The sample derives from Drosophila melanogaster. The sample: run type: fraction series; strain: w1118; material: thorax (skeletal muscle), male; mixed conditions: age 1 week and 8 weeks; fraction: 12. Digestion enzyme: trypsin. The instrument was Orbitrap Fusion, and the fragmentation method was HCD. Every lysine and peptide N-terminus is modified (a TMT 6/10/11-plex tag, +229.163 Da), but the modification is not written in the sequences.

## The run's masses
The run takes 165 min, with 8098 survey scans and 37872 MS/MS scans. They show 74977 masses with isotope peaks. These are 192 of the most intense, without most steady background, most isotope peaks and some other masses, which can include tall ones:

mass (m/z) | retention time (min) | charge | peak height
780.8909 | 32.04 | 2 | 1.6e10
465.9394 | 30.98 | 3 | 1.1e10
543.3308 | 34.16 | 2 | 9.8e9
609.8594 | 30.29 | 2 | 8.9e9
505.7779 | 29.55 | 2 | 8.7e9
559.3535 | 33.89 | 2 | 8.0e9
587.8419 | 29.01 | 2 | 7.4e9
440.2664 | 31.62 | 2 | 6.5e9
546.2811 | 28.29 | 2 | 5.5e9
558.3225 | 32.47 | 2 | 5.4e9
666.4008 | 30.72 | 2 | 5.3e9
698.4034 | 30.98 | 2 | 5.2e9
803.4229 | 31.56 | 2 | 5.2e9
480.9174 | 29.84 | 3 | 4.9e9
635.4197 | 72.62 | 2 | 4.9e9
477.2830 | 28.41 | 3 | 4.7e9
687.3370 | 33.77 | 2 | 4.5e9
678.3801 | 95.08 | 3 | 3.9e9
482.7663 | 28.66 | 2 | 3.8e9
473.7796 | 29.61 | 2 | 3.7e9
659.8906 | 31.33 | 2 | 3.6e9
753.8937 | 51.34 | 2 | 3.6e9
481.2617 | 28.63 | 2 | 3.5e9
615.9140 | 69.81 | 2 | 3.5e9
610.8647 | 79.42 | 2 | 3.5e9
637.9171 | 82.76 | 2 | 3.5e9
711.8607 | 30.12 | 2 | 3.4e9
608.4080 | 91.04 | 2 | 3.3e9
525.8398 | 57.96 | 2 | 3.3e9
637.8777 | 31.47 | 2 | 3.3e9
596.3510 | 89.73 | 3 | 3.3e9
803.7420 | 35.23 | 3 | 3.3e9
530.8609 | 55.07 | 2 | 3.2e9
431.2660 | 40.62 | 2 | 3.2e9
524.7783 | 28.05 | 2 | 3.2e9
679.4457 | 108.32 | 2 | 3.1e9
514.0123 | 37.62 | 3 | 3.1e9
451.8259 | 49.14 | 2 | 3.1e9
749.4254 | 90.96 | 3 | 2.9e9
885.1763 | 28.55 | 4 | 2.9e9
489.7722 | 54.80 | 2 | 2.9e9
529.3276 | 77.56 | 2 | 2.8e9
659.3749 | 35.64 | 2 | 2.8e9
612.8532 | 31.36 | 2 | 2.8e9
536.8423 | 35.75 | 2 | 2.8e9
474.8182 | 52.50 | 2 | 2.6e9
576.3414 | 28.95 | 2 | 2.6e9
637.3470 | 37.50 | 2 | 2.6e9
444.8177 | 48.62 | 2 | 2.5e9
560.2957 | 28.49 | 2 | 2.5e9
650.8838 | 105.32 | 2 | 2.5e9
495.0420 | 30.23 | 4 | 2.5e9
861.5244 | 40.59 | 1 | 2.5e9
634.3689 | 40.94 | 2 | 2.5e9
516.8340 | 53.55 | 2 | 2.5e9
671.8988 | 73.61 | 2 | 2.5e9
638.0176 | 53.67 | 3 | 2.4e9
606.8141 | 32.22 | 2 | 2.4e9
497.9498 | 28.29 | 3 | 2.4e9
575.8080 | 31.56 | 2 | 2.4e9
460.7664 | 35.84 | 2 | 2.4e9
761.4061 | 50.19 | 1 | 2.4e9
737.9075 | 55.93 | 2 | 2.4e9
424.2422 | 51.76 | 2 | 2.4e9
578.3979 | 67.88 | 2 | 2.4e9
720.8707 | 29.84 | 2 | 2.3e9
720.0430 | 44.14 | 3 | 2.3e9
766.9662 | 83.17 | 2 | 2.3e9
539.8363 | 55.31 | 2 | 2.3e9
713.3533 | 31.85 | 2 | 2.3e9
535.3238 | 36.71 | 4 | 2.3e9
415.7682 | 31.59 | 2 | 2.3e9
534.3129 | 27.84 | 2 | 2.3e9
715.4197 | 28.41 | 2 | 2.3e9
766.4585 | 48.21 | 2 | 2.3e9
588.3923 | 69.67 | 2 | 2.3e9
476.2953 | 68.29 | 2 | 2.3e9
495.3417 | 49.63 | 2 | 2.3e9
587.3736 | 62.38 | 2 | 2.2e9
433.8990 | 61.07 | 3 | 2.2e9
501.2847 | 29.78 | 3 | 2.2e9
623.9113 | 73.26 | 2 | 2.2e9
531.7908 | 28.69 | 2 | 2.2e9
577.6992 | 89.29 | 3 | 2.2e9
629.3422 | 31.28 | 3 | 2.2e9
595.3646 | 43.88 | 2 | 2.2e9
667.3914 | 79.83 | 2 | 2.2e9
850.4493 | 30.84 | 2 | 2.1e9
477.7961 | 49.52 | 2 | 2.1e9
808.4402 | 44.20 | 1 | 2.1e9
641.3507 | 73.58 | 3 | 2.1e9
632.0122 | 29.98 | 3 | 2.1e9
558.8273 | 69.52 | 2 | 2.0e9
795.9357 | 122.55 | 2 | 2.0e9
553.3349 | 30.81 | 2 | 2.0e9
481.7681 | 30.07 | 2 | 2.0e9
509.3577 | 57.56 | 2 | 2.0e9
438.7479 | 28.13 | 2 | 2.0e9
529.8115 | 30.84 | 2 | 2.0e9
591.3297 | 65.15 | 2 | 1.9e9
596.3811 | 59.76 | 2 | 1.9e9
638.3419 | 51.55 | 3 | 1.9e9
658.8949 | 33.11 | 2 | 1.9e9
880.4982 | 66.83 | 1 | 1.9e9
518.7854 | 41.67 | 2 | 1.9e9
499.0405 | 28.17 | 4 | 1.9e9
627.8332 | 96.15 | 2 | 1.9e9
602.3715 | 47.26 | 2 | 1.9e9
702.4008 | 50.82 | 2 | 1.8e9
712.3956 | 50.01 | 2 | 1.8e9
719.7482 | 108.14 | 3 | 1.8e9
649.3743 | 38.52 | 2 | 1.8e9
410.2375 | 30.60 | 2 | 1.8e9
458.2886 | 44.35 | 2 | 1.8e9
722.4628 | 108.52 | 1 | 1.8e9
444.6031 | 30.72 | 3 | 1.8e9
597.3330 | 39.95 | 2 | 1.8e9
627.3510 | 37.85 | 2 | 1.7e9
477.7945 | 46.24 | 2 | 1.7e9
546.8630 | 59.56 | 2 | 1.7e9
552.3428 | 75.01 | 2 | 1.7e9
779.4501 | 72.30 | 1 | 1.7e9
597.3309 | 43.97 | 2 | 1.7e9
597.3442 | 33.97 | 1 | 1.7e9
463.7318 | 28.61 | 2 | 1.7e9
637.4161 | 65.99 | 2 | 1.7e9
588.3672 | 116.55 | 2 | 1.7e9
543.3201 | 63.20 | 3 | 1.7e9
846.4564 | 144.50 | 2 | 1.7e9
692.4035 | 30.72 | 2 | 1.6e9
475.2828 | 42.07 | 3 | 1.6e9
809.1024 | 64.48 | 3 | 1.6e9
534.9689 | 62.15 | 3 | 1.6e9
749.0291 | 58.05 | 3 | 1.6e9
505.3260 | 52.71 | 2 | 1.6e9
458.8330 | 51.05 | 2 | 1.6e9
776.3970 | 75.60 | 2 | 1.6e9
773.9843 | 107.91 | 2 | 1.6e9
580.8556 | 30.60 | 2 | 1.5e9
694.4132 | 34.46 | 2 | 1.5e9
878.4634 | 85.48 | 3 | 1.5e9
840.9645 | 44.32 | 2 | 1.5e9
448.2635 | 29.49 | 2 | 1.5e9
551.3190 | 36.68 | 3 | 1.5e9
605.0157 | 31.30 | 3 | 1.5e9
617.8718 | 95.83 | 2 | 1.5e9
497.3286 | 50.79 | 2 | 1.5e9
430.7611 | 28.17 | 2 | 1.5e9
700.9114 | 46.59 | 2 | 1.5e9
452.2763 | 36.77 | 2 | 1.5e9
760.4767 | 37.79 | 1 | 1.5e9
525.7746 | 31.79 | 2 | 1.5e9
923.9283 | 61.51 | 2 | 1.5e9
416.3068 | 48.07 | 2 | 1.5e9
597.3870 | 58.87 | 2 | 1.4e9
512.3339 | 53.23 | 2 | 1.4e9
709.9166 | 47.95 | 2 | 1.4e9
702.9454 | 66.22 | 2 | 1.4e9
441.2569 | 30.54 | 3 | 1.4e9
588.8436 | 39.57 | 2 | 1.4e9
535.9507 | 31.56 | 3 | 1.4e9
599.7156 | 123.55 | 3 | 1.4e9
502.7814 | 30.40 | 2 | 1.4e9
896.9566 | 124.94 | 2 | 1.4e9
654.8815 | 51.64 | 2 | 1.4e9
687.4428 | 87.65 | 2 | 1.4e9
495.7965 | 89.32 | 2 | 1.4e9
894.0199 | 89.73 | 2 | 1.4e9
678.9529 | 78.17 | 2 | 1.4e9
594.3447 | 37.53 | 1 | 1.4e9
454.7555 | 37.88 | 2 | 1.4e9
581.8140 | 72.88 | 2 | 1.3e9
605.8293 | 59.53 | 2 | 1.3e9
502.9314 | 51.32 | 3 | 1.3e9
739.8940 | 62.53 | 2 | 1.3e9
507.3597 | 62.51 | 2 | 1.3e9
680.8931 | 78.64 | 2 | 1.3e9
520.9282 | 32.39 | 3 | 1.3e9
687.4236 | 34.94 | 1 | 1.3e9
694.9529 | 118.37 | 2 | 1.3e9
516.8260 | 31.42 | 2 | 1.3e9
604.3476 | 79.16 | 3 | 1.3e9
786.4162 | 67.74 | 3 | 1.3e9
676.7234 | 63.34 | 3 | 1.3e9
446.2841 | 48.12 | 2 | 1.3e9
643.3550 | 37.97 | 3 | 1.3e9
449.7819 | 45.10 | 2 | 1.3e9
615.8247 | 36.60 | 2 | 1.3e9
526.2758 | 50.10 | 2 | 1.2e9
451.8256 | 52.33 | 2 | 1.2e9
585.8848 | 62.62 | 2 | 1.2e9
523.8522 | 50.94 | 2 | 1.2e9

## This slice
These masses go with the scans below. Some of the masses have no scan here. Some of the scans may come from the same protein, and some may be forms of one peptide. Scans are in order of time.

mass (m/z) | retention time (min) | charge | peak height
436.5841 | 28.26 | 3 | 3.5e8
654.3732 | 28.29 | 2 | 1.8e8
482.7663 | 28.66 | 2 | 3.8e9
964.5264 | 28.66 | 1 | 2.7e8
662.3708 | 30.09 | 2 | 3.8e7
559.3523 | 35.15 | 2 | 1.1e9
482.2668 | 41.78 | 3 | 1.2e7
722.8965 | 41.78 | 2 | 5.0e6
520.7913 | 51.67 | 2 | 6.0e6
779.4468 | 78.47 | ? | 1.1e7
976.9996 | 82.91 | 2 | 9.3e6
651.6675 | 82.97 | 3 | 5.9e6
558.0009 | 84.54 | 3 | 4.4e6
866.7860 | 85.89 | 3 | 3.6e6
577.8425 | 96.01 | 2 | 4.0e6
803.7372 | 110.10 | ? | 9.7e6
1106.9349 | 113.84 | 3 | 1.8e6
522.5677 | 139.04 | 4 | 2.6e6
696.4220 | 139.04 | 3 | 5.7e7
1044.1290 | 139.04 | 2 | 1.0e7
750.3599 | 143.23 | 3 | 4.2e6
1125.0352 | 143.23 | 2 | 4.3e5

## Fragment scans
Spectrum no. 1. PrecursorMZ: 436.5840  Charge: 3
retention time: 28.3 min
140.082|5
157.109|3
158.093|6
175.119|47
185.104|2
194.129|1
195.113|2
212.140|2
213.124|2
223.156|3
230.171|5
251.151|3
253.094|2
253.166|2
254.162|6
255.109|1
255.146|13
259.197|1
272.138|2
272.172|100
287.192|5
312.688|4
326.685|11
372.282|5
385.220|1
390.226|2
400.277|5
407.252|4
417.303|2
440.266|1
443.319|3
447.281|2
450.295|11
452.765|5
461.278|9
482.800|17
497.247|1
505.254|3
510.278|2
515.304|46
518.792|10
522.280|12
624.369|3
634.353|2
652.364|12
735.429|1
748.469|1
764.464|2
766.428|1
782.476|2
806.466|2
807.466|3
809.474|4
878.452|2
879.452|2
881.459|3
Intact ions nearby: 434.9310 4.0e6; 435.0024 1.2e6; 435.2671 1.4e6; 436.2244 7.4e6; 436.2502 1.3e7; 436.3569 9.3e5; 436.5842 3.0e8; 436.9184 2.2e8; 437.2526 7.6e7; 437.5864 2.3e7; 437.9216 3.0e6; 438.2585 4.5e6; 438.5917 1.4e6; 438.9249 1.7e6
Candidate: GIDHIRDPR [0.99]
Source protein: Malic enzyme (Men-b, E1JIZ4)
Peaks accounted for: 157.11 y1-H2O, 158.09 y1-NH3, 175.12 y1, 223.16 internal HI-CO, 230.17 tag ion, 251.15 internal HI, 253.09 internal DH, 254.16 y2-H2O, 255.15 y2-NH3, 259.20 a1, 272.14 internal RD, 272.17 y2, 287.19 b1, 326.69 b4²⁺, 372.28 a2, 385.22 internal IRD, 400.28 b2, 407.25 internal HIR, 452.77 b6-NH3²⁺, 461.28 b6²⁺, 510.28 b7-NH3²⁺, 515.30 b3, 518.79 b7²⁺, 522.28 internal DHIR, 624.37 a4, 634.35 b4-H2O, 652.36 b4

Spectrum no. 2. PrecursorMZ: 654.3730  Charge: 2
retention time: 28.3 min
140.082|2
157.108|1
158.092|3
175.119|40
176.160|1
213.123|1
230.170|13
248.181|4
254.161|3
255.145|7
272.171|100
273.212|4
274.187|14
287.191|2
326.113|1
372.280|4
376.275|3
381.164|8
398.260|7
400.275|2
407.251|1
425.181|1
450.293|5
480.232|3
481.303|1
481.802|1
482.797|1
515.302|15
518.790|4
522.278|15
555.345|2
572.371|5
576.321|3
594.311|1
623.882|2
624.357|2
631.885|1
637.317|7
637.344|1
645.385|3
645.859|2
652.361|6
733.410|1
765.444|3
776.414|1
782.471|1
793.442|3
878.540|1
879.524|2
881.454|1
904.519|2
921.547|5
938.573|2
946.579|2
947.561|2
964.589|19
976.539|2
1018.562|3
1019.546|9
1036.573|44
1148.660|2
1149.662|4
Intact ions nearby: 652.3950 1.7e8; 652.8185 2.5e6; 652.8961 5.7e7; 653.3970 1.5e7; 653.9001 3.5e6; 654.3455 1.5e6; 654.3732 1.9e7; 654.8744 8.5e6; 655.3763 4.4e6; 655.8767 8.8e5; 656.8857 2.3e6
The same neutral mass as scan 1, in a different charge state and at about the same time. Shared peaks include scan 1's b1, b2, b3, b4, b7²⁺, y1 and y2.
Candidate: GIDHIRDPR [0.99]
Source protein: Malic enzyme (Men-b, E1JIZ4)
Peaks accounted for: 157.11 y1-H2O, 158.09 y1-NH3, 175.12 y1, 230.17 tag ion, 254.16 y2-H2O, 255.15 y2-NH3, 272.17 y2, 287.19 b1, 372.28 a2, 400.28 b2, 407.25 internal HIR, 515.30 b3, 518.79 b7²⁺, 522.28 internal DHIR, 645.86 precursor-NH3²⁺, 652.36 b4, 765.44 b5, 776.41 y6-NH3, 793.44 y6, 904.52 b6-NH3, 921.55 b6, 1018.56 b7-H2O, 1019.55 b7-NH3, 1036.57 b7

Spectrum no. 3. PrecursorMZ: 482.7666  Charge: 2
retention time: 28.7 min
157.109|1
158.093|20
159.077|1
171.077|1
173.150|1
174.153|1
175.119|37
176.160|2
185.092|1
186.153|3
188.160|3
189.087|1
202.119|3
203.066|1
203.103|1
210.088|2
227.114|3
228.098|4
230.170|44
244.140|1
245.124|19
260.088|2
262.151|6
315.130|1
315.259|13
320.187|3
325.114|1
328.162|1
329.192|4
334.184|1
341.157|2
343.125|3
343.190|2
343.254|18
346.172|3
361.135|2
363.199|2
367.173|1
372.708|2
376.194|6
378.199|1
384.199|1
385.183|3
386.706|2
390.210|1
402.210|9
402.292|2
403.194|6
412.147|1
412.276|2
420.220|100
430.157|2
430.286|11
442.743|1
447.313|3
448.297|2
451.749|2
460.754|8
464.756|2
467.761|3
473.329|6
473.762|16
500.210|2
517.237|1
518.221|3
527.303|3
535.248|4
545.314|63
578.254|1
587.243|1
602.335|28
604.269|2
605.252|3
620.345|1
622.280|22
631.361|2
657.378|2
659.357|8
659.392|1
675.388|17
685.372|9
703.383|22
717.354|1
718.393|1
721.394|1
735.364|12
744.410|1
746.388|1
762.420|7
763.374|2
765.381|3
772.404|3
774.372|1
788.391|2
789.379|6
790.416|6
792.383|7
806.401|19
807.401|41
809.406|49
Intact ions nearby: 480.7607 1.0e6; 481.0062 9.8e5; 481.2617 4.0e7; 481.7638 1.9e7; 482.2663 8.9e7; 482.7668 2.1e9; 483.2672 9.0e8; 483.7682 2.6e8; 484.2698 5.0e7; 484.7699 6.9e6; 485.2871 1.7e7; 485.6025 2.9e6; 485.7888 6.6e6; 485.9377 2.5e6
Candidate: LSDGTSR [0.99]
Source protein: Adult cuticle protein 65Aa (Acp65Aa, P91941)
Peaks accounted for: 157.11 y1-H2O, 158.09 y1-NH3, 159.08 internal GT, 171.08 internal TS-H2O, 175.12 y1, 189.09 internal TS, 203.07 internal SD, 230.17 tag ion, 244.14 y2-H2O, 245.12 y2-NH3, 260.09 internal SDG, 262.15 y2, 315.26 a1, 343.25 b1, 346.17 y3-NH3, 361.14 internal SDGT, 363.20 y3, 402.21 y4-H2O, 402.29 a2, 403.19 y4-NH3, 412.28 b2-H2O, 420.22 y4, 430.29 b2, 473.76 precursor-H2O²⁺, 517.24 y5-H2O, 518.22 y5-NH3, 527.30 b3-H2O, 535.25 y5, 545.31 b3, 602.34 b4, 604.27 y6-H2O, 605.25 y6-NH3, 622.28 y6, 675.39 a5, 685.37 b5-H2O, 703.38 b5, 762.42 a6, 772.40 b6-H2O, 790.42 b6

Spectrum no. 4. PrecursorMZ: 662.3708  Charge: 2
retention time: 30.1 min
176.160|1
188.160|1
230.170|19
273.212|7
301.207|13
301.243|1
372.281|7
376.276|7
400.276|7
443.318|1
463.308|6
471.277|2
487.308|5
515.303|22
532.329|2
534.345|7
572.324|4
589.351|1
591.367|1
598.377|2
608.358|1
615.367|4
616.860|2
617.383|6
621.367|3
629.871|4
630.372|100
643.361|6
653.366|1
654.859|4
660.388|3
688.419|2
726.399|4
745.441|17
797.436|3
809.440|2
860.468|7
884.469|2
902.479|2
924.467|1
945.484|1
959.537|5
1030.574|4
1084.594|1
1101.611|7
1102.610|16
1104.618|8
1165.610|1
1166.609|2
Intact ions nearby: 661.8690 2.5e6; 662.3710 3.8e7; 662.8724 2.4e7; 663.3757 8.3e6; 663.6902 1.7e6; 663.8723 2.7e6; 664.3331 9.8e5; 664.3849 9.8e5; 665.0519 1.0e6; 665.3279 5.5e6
Candidate: AVDGAM(+15.99)ASK [0.99]
Source protein: Succinate-semialdehyde dehydrogenase (Ssadh, Q9VBP6)
Peaks accounted for: 230.17 tag ion, 273.21 a1, 301.21 b1, 372.28 a2, 376.28 y1, 400.28 b2, 463.31 y2, 487.31 a3, 515.30 b3, 534.35 y3, 572.32 b4, 615.37 a5, 617.38 y4-CH4SO, 630.37 precursor-CH4SO²⁺, 643.36 b5, 653.37 precursor-H2O²⁺, 688.42 y5-CH4SO, 726.40 b6-CH4SO, 745.44 y6-CH4SO, 797.44 b7-CH4SO, 809.44 y6, 860.47 y7-CH4SO, 884.47 b8-CH4SO, 924.47 y7, 959.54 y8-CH4SO

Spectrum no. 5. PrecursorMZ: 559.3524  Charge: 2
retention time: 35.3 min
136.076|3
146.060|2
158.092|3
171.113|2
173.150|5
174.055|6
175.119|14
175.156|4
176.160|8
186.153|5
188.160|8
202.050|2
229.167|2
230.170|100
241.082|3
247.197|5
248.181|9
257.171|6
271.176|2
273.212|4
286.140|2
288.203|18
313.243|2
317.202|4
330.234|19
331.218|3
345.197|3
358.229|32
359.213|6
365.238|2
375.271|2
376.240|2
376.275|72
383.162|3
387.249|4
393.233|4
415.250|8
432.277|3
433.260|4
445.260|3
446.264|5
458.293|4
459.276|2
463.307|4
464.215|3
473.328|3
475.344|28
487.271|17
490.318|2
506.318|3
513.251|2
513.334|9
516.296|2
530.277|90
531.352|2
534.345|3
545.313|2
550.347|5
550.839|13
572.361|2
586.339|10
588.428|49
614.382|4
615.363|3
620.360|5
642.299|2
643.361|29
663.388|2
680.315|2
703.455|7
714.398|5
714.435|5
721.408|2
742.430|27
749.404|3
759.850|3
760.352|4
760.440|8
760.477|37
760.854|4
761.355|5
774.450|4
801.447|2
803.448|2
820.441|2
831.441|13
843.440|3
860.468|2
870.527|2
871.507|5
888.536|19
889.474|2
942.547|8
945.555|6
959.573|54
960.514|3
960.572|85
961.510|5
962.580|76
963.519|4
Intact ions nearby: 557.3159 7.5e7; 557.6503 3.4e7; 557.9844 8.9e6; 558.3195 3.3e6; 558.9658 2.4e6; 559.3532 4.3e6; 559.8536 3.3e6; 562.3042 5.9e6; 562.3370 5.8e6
Candidate: not identified

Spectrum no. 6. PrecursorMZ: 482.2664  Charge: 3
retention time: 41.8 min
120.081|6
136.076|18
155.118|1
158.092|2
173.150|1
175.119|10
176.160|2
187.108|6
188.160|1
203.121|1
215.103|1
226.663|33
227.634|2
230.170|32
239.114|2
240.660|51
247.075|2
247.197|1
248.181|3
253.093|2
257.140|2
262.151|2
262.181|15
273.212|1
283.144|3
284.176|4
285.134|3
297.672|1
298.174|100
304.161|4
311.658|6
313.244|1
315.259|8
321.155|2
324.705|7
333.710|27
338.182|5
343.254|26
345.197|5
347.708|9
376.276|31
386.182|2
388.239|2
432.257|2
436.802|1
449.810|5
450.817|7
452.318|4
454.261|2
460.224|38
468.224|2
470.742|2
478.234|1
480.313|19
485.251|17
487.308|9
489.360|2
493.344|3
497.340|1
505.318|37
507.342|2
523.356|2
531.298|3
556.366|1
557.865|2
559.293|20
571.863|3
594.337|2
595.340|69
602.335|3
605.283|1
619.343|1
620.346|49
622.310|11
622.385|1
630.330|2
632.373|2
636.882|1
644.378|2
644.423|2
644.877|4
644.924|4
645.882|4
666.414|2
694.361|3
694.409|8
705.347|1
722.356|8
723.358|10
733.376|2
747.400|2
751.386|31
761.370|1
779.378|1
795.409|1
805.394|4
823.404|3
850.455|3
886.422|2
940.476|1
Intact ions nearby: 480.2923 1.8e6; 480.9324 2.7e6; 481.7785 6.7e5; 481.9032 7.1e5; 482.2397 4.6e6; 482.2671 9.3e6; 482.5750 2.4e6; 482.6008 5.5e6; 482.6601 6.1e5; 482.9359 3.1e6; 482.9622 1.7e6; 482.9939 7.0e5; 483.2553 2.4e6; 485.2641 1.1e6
Candidate: LHDVMDEK [0.99]
Source protein: polynucleotide adenylyltransferase (NEST:bs36c04, A0A4P7VA97)
Peaks accounted for: 187.11 internal DV-CO, 215.10 internal DV, 230.17 tag ion, 240.66 b2²⁺, 247.08 internal MD, 253.09 internal HD, 298.17 b3²⁺, 315.26 a1, 343.25 b1, 347.71 b4²⁺, 376.28 y1, 452.32 a2, 470.74 b6²⁺, 480.31 b2, 487.31 y2-H2O, 505.32 y2, 595.34 b3, 602.34 y3-H2O, 620.35 y3, 666.41 a4, 694.41 b4, 733.38 y4-H2O, 751.39 y4, 850.46 y5, 940.48 b6

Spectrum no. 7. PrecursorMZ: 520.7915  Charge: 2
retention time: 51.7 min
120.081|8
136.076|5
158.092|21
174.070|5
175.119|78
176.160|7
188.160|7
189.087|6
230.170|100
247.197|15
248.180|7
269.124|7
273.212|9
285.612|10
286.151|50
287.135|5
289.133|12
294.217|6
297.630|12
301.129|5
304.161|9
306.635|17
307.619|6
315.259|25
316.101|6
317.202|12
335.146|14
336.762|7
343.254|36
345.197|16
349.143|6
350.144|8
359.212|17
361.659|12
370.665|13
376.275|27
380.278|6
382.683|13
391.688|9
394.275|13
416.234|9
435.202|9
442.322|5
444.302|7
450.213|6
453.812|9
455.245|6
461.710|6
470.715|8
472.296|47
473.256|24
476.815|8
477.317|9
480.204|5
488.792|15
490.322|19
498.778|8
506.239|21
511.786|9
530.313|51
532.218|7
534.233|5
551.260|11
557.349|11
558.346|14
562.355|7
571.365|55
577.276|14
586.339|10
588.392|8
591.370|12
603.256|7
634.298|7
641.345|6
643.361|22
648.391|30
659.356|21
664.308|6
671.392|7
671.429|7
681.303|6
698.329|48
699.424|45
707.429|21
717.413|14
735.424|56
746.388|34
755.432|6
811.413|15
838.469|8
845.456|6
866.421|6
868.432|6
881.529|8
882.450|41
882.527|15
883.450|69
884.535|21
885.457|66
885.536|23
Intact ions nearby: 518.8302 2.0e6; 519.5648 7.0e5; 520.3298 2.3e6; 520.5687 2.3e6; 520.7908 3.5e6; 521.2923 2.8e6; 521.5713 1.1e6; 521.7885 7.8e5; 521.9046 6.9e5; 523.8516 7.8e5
Candidate: IFTGSMR [0.99]
Source protein: LD29171p (Sec71, Q9VJW1)
Peaks accounted for: 120.08 imm. F, 158.09 y1-NH3, 175.12 y1, 230.17 tag ion, 289.13 y2-NH3, 315.26 a1, 343.25 b1, 450.21 y4, 490.32 b2, 511.79 precursor-H2O²⁺, 534.23 y5-NH3, 551.26 y5, 591.37 b3, 648.39 b4, 681.30 y6-NH3, 698.33 y6, 707.43 a5, 717.41 b5-H2O, 735.42 b5

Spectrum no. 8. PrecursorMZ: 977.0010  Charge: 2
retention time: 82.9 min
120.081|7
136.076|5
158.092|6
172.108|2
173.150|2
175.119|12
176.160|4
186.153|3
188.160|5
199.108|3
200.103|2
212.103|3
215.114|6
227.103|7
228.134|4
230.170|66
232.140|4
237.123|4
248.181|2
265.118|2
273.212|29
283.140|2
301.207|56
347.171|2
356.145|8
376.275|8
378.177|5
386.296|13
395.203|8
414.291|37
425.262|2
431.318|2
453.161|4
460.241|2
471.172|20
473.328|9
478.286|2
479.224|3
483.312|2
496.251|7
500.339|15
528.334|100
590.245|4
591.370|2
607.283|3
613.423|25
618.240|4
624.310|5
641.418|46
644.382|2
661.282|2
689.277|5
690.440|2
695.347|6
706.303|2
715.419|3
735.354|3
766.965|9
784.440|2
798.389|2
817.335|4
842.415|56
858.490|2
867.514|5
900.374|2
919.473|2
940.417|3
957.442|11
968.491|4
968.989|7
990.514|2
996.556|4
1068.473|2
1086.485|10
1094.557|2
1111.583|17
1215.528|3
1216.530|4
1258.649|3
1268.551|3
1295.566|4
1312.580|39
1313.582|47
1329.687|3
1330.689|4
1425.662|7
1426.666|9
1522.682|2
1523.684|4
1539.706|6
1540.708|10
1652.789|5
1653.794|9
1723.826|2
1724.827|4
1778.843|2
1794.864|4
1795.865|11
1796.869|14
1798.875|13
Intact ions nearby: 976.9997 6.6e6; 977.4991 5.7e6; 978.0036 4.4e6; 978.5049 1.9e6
Candidate: ALNLPEEDFAQTYGR [0.99]
Source protein: Sulfurtransferase (Tst1, Q9VG33)
Peaks accounted for: 120.08 imm. F, 136.08 imm. Y, 158.09 y1-NH3, 172.11 internal AQ-CO, 175.12 y1, 199.11 internal PE-CO, 200.10 internal AQ, 215.11 y2-NH3, 227.10 internal PE, 228.13 internal LN, 230.17 tag ion, 232.14 y2, 237.12 internal TY-CO, 265.12 internal TY, 273.21 a1, 301.21 b1, 347.17 internal FAQ, 356.15 internal PEE, 378.18 y3-NH3, 386.30 a2, 395.20 y3, 414.29 b2, 471.17 internal PEED, 479.22 y8²⁺, 496.25 y4, 500.34 a3, 528.33 b3, 607.28 y5-NH3, 613.42 a4, 618.24 internal PEEDF, 624.31 y5, 641.42 b4, 689.28 internal PEEDFA, 695.35 y6, 842.42 y7, 867.51 b6, 940.42 y8-NH3, 957.44 y8, 968.49 precursor-NH3²⁺, 968.99 precursor-NH3²⁺ iso1, 996.56 b7, 1068.47 y9-H2O, 1086.49 y9, 1094.56 b8-NH3, 1111.58 b8, 1215.53 y10, 1216.53 y10 iso1, 1258.65 b9, 1312.58 y11, 1313.58 y11 iso1, 1329.69 b10, 1330.69 b10 iso1, 1425.66 y12, 1426.67 y12 iso1, 1522.68 y13-NH3, 1523.68 y13-NH3 iso1, 1539.71 y13, 1540.71 y13 iso1, 1652.79 y14, 1653.79 y14 iso1

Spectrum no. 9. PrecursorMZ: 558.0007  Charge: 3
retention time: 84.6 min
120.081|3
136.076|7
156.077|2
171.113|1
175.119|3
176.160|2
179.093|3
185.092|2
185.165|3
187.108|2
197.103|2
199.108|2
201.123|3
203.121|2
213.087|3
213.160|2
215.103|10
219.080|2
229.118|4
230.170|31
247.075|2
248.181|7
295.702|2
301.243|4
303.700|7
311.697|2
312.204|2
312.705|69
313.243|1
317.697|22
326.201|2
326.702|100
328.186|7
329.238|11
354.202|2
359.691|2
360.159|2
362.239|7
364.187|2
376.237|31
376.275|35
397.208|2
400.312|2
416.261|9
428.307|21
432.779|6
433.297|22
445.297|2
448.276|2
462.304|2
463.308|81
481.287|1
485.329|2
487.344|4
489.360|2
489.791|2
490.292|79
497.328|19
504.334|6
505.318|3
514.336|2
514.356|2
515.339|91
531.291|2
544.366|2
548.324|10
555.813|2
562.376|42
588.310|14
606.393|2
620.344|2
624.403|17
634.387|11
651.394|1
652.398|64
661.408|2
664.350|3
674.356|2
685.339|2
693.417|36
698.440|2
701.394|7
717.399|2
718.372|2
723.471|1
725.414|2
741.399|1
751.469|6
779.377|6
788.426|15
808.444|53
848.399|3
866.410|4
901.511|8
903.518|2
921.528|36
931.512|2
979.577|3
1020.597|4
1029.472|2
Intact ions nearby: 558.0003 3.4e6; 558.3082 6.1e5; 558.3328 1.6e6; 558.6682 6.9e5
Candidate: VVSHVLDMVSK [0.99]
Source protein: Mediator of RNA polymerase II transcription subunit 8 (MED8, A1ZBT5)
Peaks accounted for: 185.17 internal VL-CO, 187.11 internal VS, 201.12 internal LD-CO, 213.16 internal VL, 219.08 internal DM-CO, 229.12 internal LD, 230.17 tag ion, 247.08 internal DM, 301.24 a1, 317.70 b4-H2O²⁺, 326.70 b4²⁺, 328.19 internal VLD, 329.24 b1, 360.16 internal LDM, 376.24 b5²⁺, 376.28 y1, 400.31 a2, 428.31 b2, 432.78 b6²⁺, 445.30 y2-H2O, 463.31 y2, 481.29 b7-H2O²⁺, 487.34 a3, 490.29 b7²⁺, 497.33 b3-H2O, 515.34 b3, 544.37 y3-H2O, 555.81 b8²⁺, 562.38 y3, 624.40 a4, 634.39 b4-H2O, 652.40 b4, 693.42 y4, 723.47 a5, 751.47 b5, 808.44 y5, 903.52 y6-H2O, 921.53 y6, 979.58 b7, 1020.60 y7

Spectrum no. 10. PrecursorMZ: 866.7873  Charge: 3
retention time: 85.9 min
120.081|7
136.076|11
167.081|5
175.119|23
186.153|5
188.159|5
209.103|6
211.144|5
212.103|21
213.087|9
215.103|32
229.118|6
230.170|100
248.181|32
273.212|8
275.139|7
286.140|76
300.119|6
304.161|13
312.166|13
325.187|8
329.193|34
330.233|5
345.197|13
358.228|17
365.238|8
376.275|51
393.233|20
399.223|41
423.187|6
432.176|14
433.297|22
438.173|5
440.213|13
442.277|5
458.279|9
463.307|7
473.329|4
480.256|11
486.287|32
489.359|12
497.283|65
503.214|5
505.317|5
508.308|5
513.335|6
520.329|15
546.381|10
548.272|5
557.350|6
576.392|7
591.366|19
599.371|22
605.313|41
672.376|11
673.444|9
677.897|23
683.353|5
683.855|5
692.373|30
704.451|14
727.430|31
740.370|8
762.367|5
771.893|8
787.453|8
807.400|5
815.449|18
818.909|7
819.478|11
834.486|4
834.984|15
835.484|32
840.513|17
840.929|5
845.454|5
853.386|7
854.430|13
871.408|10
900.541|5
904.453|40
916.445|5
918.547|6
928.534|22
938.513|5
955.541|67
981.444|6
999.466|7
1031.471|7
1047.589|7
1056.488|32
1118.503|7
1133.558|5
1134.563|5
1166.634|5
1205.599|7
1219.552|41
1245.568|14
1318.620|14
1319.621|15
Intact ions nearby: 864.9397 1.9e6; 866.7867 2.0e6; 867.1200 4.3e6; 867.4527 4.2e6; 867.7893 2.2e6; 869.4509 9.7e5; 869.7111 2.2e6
Candidate: QQLQLDPNLDATQPDSYLPGR [0.99]
Source protein: Uncharacterized protein, isoform B (Dmel\CG13003, E1JJN4)
Peaks accounted for: 136.08 imm. Y, 175.12 y1, 230.17 tag ion, 300.12 internal PDS, 312.17 y3-NH3, 325.19 internal PNL, 329.19 y3, 330.23 a1, 358.23 b1, 440.21 internal LDPN, 442.28 y4, 486.29 b2, 599.37 b3, 692.37 y6, 727.43 b4, 807.40 y7, 840.51 b5, 871.41 y16-NH3²⁺, 904.45 y8, 938.51 b6-NH3, 955.54 b6, 1133.56 y10, 1134.56 y10 iso1, 1166.63 b8, 1319.62 y12

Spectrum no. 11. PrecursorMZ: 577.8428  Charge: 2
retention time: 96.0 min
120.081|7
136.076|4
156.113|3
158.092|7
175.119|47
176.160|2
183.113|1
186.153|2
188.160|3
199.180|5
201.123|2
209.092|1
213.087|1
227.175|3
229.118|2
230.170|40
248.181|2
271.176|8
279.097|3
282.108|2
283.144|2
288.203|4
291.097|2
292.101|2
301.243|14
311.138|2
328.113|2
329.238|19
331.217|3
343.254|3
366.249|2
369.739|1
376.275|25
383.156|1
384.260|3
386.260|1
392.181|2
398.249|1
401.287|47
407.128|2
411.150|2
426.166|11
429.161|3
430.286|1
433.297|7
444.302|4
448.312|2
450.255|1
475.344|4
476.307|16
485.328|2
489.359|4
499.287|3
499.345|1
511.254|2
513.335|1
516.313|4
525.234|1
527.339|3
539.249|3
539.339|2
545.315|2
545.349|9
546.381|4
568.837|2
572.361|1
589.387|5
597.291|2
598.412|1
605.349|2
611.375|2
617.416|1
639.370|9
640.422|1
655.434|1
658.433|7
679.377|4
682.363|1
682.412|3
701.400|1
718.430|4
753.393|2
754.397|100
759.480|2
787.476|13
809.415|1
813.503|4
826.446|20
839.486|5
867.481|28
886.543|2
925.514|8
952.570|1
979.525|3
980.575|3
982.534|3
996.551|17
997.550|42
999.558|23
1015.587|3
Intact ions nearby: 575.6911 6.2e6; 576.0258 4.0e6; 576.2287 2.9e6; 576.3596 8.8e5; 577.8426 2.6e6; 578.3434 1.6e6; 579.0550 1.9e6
Candidate: VFYDLIR [0.99]
Source protein: small monomeric GTPase (Rala, Q962I2)
Peaks accounted for: 120.08 imm. F, 136.08 imm. Y, 158.09 y1-NH3, 175.12 y1, 199.18 internal LI-CO, 201.12 internal DL-CO, 227.18 internal LI, 229.12 internal DL, 230.17 tag ion, 271.18 y2-NH3, 279.10 internal YD, 283.14 internal FY-CO, 288.20 y2, 301.24 a1, 311.14 internal FY, 329.24 b1, 384.26 y3-NH3, 392.18 internal YDL, 401.29 y3, 426.17 internal FYD, 448.31 a2, 476.31 b2, 499.29 y4-NH3, 516.31 y4, 539.25 internal FYDL, 568.84 precursor-H2O²⁺, 611.38 a3, 639.37 b3, 679.38 y5, 754.40 b4, 809.42 y6-NH3, 826.45 y6, 839.49 a5, 867.48 b5

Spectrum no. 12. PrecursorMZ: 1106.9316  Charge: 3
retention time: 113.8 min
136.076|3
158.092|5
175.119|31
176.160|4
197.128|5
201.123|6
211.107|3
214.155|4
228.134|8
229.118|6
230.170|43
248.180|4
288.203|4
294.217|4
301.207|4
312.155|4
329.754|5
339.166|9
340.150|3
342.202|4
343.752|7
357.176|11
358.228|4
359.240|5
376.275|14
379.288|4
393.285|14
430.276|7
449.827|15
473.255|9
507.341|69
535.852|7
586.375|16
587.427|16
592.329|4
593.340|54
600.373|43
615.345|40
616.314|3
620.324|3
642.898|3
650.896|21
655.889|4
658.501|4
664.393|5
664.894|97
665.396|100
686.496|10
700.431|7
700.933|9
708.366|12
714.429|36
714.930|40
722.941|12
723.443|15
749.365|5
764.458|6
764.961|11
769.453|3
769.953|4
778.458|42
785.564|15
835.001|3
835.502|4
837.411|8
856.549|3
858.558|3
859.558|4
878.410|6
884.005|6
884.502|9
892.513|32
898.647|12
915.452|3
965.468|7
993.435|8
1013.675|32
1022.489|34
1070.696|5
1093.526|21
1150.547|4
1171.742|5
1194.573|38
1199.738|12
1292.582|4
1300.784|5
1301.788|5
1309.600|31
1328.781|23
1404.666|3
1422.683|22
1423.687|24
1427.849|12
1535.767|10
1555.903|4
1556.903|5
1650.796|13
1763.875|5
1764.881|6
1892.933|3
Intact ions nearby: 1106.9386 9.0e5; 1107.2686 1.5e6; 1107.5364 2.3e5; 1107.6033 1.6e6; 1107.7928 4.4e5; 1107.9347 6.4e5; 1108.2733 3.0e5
Candidate: KVVLDGEEVQIDILDTAGQEDYAAIR [0.99]
Source protein: small monomeric GTPase (Rala, Q962I2)
Peaks accounted for: 136.08 imm. Y, 158.09 y1-NH3, 175.12 y1, 201.12 internal LD-CO, 228.13 internal VQ, 229.12 internal LD, 230.17 tag ion, 288.20 y2, 294.22 b1²⁺, 339.17 internal EVQ-H2O, 342.20 internal IDI, 343.75 b2²⁺, 357.18 internal EVQ, 359.24 y3, 393.29 b3²⁺, 430.28 y4, 449.83 b4²⁺, 507.34 b5²⁺, 535.85 b6²⁺, 587.43 b1, 593.34 y5, 600.37 b7²⁺, 655.89 b8-H2O²⁺, 658.50 a2, 664.89 b8²⁺, 665.40 b8²⁺ iso1, 686.50 b2, 708.37 y6, 714.43 b9²⁺, 714.93 b9²⁺ iso1, 769.45 b10-H2O²⁺, 769.95 b10-H2O²⁺ iso1, 778.46 b10²⁺, 785.56 b3, 835.00 b11²⁺, 835.50 b11²⁺ iso1, 837.41 y7, 884.01 b12-NH3²⁺, 884.50 b12-NH3²⁺ iso1, 892.51 b12²⁺, 898.65 b4, 965.47 y8, 1013.68 b5, 1022.49 y9, 1070.70 b6, 1093.53 y10, 1171.74 a7, 1194.57 y11, 1199.74 b7, 1292.58 y12-NH3, 1300.78 a8, 1301.79 a8 iso1, 1309.60 y12, 1328.78 b8, 1404.67 y13-H2O, 1422.68 y13, 1423.69 y13 iso1, 1427.85 b9, 1535.77 y14, 1555.90 b10, 1556.90 b10 iso1, 1650.80 y15, 1763.88 y16, 1764.88 y16 iso1

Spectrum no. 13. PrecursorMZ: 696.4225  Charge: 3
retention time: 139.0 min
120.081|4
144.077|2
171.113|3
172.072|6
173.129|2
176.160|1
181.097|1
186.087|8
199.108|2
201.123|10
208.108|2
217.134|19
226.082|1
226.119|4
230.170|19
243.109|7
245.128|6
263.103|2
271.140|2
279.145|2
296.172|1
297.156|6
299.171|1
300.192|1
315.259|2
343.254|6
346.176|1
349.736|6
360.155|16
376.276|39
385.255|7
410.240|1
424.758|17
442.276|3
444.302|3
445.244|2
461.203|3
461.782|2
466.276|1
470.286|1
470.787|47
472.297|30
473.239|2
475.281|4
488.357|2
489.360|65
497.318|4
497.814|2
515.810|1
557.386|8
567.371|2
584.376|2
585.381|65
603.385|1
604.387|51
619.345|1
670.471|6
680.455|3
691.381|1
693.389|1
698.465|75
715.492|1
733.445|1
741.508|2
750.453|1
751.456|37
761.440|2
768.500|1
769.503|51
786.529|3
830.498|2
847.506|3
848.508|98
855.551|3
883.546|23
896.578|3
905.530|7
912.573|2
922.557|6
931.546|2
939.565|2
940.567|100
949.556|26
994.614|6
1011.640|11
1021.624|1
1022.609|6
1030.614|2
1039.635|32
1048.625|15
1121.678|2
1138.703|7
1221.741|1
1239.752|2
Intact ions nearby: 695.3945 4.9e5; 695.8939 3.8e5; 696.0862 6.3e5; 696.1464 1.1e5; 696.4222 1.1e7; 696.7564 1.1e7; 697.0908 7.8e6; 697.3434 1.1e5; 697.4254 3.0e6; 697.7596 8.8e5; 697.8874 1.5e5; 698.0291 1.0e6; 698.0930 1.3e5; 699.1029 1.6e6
Candidate: LEIIANGVVTPFDLK [0.99]
Source protein: Odorant binding protein c (Obp51a, Q7KE33)
Peaks accounted for: 120.08 imm. F, 144.08 internal NG-CO, 171.11 internal TP-CO, 172.07 internal NG, 173.13 internal VT-CO, 181.10 internal TP-H2O, 186.09 internal AN, 199.11 internal TP, 201.12 internal VT, 217.13 internal PF-CO, 230.17 tag ion, 243.11 internal ANG, 245.13 internal PF, 263.10 internal FD, 271.14 internal NGV, 299.17 internal IAN, 300.19 internal VVT, 315.26 a1, 343.25 b1, 346.18 internal TPF, 360.16 internal PFD, 376.28 y1, 424.76 y5²⁺, 444.30 a2, 445.24 internal VTPF, 461.20 internal TPFD, 466.28 y6-H2O²⁺, 472.30 b2, 473.24 internal PFDL, 475.28 y6²⁺, 489.36 y2, 515.81 y7-H2O²⁺, 557.39 a3, 567.37 b3-H2O, 585.38 b3, 604.39 y3, 670.47 a4, 680.46 b4-H2O, 698.47 b4, 733.45 y4-H2O, 741.51 a5, 751.46 y4, 769.50 b5, 830.50 y5-H2O, 848.51 y5, 855.55 a6, 883.55 b6, 912.57 a7, 922.56 b7-H2O, 931.55 y6-H2O, 940.57 b7, 949.56 y6, 1011.64 a8, 1021.62 b8-H2O, 1022.61 b8-NH3, 1030.61 y7-H2O, 1039.64 b8, 1048.63 y7, 1121.68 b9-NH3, 1138.70 b9, 1221.74 b10-H2O, 1239.75 b10

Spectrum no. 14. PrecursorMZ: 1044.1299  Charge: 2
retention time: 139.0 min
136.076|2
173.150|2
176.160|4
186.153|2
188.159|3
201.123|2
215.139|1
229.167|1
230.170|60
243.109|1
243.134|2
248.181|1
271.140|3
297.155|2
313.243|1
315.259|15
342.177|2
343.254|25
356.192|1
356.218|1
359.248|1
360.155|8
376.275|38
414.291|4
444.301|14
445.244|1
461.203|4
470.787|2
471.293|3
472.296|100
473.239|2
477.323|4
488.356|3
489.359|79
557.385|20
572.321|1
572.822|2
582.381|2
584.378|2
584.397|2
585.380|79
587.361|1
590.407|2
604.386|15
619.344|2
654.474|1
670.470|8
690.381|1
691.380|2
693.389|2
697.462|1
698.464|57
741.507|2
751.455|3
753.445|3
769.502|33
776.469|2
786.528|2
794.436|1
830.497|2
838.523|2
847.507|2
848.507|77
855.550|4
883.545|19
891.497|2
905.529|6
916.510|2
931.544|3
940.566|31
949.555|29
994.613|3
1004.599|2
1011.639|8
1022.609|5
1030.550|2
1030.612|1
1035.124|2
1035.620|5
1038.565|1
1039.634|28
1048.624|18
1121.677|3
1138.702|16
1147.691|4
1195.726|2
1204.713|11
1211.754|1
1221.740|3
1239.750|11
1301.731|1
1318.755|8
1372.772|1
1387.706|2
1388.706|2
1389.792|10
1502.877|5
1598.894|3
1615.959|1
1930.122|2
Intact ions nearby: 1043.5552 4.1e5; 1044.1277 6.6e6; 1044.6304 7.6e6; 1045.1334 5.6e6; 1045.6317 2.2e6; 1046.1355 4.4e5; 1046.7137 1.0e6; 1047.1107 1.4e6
The same neutral mass as scan 13, in a different charge state and at about the same time. The peaks in common include scan 13's b10, y1, y2, y3, y4, y5, y6 and y7.
Candidate: LEIIANGVVTPFDLK [0.99]
Source protein: Odorant binding protein c (Obp51a, Q7KE33)
Peaks accounted for: 201.12 internal VT, 215.14 internal EI-CO, 230.17 tag ion, 243.11 internal ANG, 243.13 internal EI, 271.14 internal NGV, 315.26 a1, 342.18 internal ANGV, 343.25 b1, 356.19 internal IANG, 356.22 internal EII, 359.25 y1-NH3, 360.16 internal PFD, 376.28 y1, 444.30 a2, 445.24 internal VTPF, 461.20 internal TPFD, 472.30 b2, 473.24 internal PFDL, 489.36 y2, 557.39 a3, 585.38 b3, 587.36 y3-NH3, 604.39 y3, 670.47 a4, 698.46 b4, 741.51 a5, 751.46 y4, 769.50 b5, 830.50 y5-H2O, 848.51 y5, 855.55 a6, 883.55 b6, 931.54 y6-H2O, 940.57 b7, 949.56 y6, 1011.64 a8, 1022.61 b8-NH3, 1030.61 y7-H2O, 1035.12 precursor-H2O²⁺, 1035.62 precursor-NH3²⁺, 1039.63 b8, 1048.62 y7, 1121.68 b9-NH3, 1138.70 b9, 1147.69 y8, 1204.71 y9, 1211.75 a10, 1221.74 b10-H2O, 1239.75 b10, 1301.73 y10-NH3, 1318.76 y10, 1372.77 y11-NH3, 1389.79 y11, 1502.88 y12, 1598.89 b13, 1615.96 y13

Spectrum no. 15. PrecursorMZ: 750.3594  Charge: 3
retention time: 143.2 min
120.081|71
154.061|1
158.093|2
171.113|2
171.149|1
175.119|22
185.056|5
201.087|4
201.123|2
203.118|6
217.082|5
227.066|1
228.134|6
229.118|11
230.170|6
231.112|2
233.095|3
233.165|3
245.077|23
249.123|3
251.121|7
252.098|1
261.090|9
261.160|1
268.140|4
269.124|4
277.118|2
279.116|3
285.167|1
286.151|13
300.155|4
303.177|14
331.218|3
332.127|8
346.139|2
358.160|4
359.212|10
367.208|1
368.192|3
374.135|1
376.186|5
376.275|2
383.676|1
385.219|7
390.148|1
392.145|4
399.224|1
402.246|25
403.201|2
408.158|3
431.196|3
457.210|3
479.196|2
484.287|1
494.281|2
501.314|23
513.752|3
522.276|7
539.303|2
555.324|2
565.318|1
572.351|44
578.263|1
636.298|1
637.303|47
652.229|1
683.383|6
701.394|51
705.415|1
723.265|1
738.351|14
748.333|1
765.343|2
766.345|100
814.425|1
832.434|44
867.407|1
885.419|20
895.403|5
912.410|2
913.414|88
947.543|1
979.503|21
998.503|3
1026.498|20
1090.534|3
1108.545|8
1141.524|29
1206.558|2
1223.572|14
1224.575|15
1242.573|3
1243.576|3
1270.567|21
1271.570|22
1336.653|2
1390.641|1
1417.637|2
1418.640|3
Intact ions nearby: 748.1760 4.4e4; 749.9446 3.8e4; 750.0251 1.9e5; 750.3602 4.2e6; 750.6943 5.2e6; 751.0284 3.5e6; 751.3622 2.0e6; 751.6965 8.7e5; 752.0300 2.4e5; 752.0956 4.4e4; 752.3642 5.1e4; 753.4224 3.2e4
Candidate: EYDEFIDEFMEAVVQR [0.99]
Source protein: Malic enzyme (Men-b, E1JIZ4)
Peaks accounted for: 120.08 imm. F, 158.09 y1-NH3, 171.11 internal AV, 175.12 y1, 201.09 internal EA, 201.12 internal ID-CO, 217.08 internal DE-CO, 227.07 internal DE-H2O, 228.13 internal VQ, 229.12 internal ID, 230.17 tag ion, 233.10 internal ME-CO, 233.17 internal FI-CO, 245.08 internal DE, 249.12 internal EF-CO, 251.12 internal FM-CO, 261.09 internal ME, 261.16 internal FI, 277.12 internal EF, 279.12 internal FM, 285.17 y2-H2O, 286.15 y2-NH3, 300.16 internal EAV, 303.18 y2, 331.22 a1, 332.13 internal MEA, 358.16 internal IDE, 359.21 b1, 374.14 internal DEF-H2O, 376.19 internal FID, 385.22 y3-NH3, 390.15 internal EFM-H2O, 392.15 internal DEF, 399.22 internal EAVV, 402.25 y3, 408.16 internal EFM, 431.20 internal MEAV, 479.20 internal FMEA, 484.29 y4-NH3, 494.28 a2, 501.31 y4, 522.28 b2, 555.32 y5-NH3, 572.35 y5, 637.30 b3, 683.38 y6-H2O, 701.39 y6, 738.35 a4, 748.33 b4-H2O, 766.35 b4, 814.43 y7-H2O, 832.43 y7, 885.42 a5, 895.40 b5-H2O, 913.41 b5, 979.50 y8, 998.50 a6, 1026.50 b6, 1090.53 y9-H2O, 1108.55 y9, 1141.52 b7, 1223.57 y10, 1224.58 y10 iso1, 1242.57 a8, 1243.58 a8 iso1, 1270.57 b8, 1271.57 b8 iso1, 1336.65 y11, 1417.64 b9, 1418.64 b9 iso1

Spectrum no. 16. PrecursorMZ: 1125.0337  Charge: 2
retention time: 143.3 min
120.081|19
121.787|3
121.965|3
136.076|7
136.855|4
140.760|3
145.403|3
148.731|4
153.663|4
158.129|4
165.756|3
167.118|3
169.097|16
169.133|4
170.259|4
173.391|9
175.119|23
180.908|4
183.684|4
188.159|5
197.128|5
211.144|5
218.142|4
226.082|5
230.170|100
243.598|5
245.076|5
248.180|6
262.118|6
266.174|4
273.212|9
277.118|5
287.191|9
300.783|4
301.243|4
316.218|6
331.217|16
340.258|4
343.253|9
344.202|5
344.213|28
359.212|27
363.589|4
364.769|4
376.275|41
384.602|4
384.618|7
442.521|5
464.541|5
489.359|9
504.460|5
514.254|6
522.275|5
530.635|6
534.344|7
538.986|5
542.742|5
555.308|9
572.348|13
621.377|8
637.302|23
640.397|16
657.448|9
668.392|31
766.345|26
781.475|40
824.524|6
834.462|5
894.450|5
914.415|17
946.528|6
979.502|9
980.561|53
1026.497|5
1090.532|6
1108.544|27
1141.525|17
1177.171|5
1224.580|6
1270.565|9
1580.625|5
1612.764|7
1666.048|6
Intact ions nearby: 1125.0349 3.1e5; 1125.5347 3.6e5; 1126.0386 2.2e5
The same neutral mass as scan 15, at another charge and at about the same time. Shared peaks include that scan's b4, b6, b7, b8, y1, y5, y8 and y9.
Candidate: EYDEFIDEFMEAVVQR [0.99]
Source protein: Malic enzyme (Men-b, E1JIZ4)
Peaks accounted for: 120.08 imm. F, 136.08 imm. Y, 175.12 y1, 230.17 tag ion, 331.22 a1, 359.21 b1, 522.28 b2, 572.35 y5, 637.30 b3, 766.35 b4, 979.50 y8, 1026.50 b6, 1090.53 y9-H2O, 1108.54 y9, 1141.53 b7, 1270.57 b8, 1612.76 y13

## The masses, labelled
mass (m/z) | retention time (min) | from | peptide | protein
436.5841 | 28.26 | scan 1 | GIDHIRDPR | Men-b
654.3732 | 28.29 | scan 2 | GIDHIRDPR | Men-b
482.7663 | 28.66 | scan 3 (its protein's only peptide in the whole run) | LSDGTSR | Acp65Aa (rests on one peptide)
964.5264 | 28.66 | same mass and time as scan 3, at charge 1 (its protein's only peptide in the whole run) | LSDGTSR | Acp65Aa (rests on one peptide)
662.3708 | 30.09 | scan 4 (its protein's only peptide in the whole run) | AVDGAM(+15.99)ASK | Ssadh (rests on one peptide)
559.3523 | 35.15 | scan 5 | unknown | -
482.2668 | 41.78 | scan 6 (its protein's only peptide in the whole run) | LHDVMDEK | NEST:bs36c04 (rests on one peptide)
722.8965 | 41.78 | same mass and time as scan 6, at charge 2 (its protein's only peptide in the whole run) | LHDVMDEK | NEST:bs36c04 (rests on one peptide)
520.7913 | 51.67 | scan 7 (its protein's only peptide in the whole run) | IFTGSMR | Sec71 (rests on one peptide)
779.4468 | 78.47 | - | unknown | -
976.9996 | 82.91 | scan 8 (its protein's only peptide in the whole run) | ALNLPEEDFAQTYGR | Tst1 (rests on one peptide)
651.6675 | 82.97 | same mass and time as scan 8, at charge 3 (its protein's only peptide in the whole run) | ALNLPEEDFAQTYGR | Tst1 (rests on one peptide)
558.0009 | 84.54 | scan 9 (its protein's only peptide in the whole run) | VVSHVLDMVSK | MED8 (rests on one peptide)
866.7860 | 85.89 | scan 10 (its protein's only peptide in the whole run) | QQLQLDPNLDATQPDSYLPGR | Uncharacterized protein, isoform B (E1JJN4) (rests on one peptide)
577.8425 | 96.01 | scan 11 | VFYDLIR | Rala
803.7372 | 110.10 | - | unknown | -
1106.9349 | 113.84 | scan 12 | KVVLDGEEVQIDILDTAGQEDYAAIR | Rala
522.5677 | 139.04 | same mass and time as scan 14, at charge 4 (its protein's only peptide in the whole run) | LEIIANGVVTPFDLK | Obp51a (rests on one peptide)
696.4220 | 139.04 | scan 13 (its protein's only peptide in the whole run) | LEIIANGVVTPFDLK | Obp51a (rests on one peptide)
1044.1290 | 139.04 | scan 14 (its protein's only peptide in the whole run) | LEIIANGVVTPFDLK | Obp51a (rests on one peptide)
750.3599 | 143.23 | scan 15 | EYDEFIDEFMEAVVQR | Men-b
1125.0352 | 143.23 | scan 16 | EYDEFIDEFMEAVVQR | Men-b

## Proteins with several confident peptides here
- Scans 1, 2, 15 and 16: 2 peptides of Malic enzyme (Men-b, E1JIZ4). These scans cover residues 53-61 and 258-273 of its 624 residues.
- Scans 11 and 12: 2 peptides of small monomeric GTPase (Rala, Q962I2). These scans cover residues 51-76 and 164-170 of its 197 residues.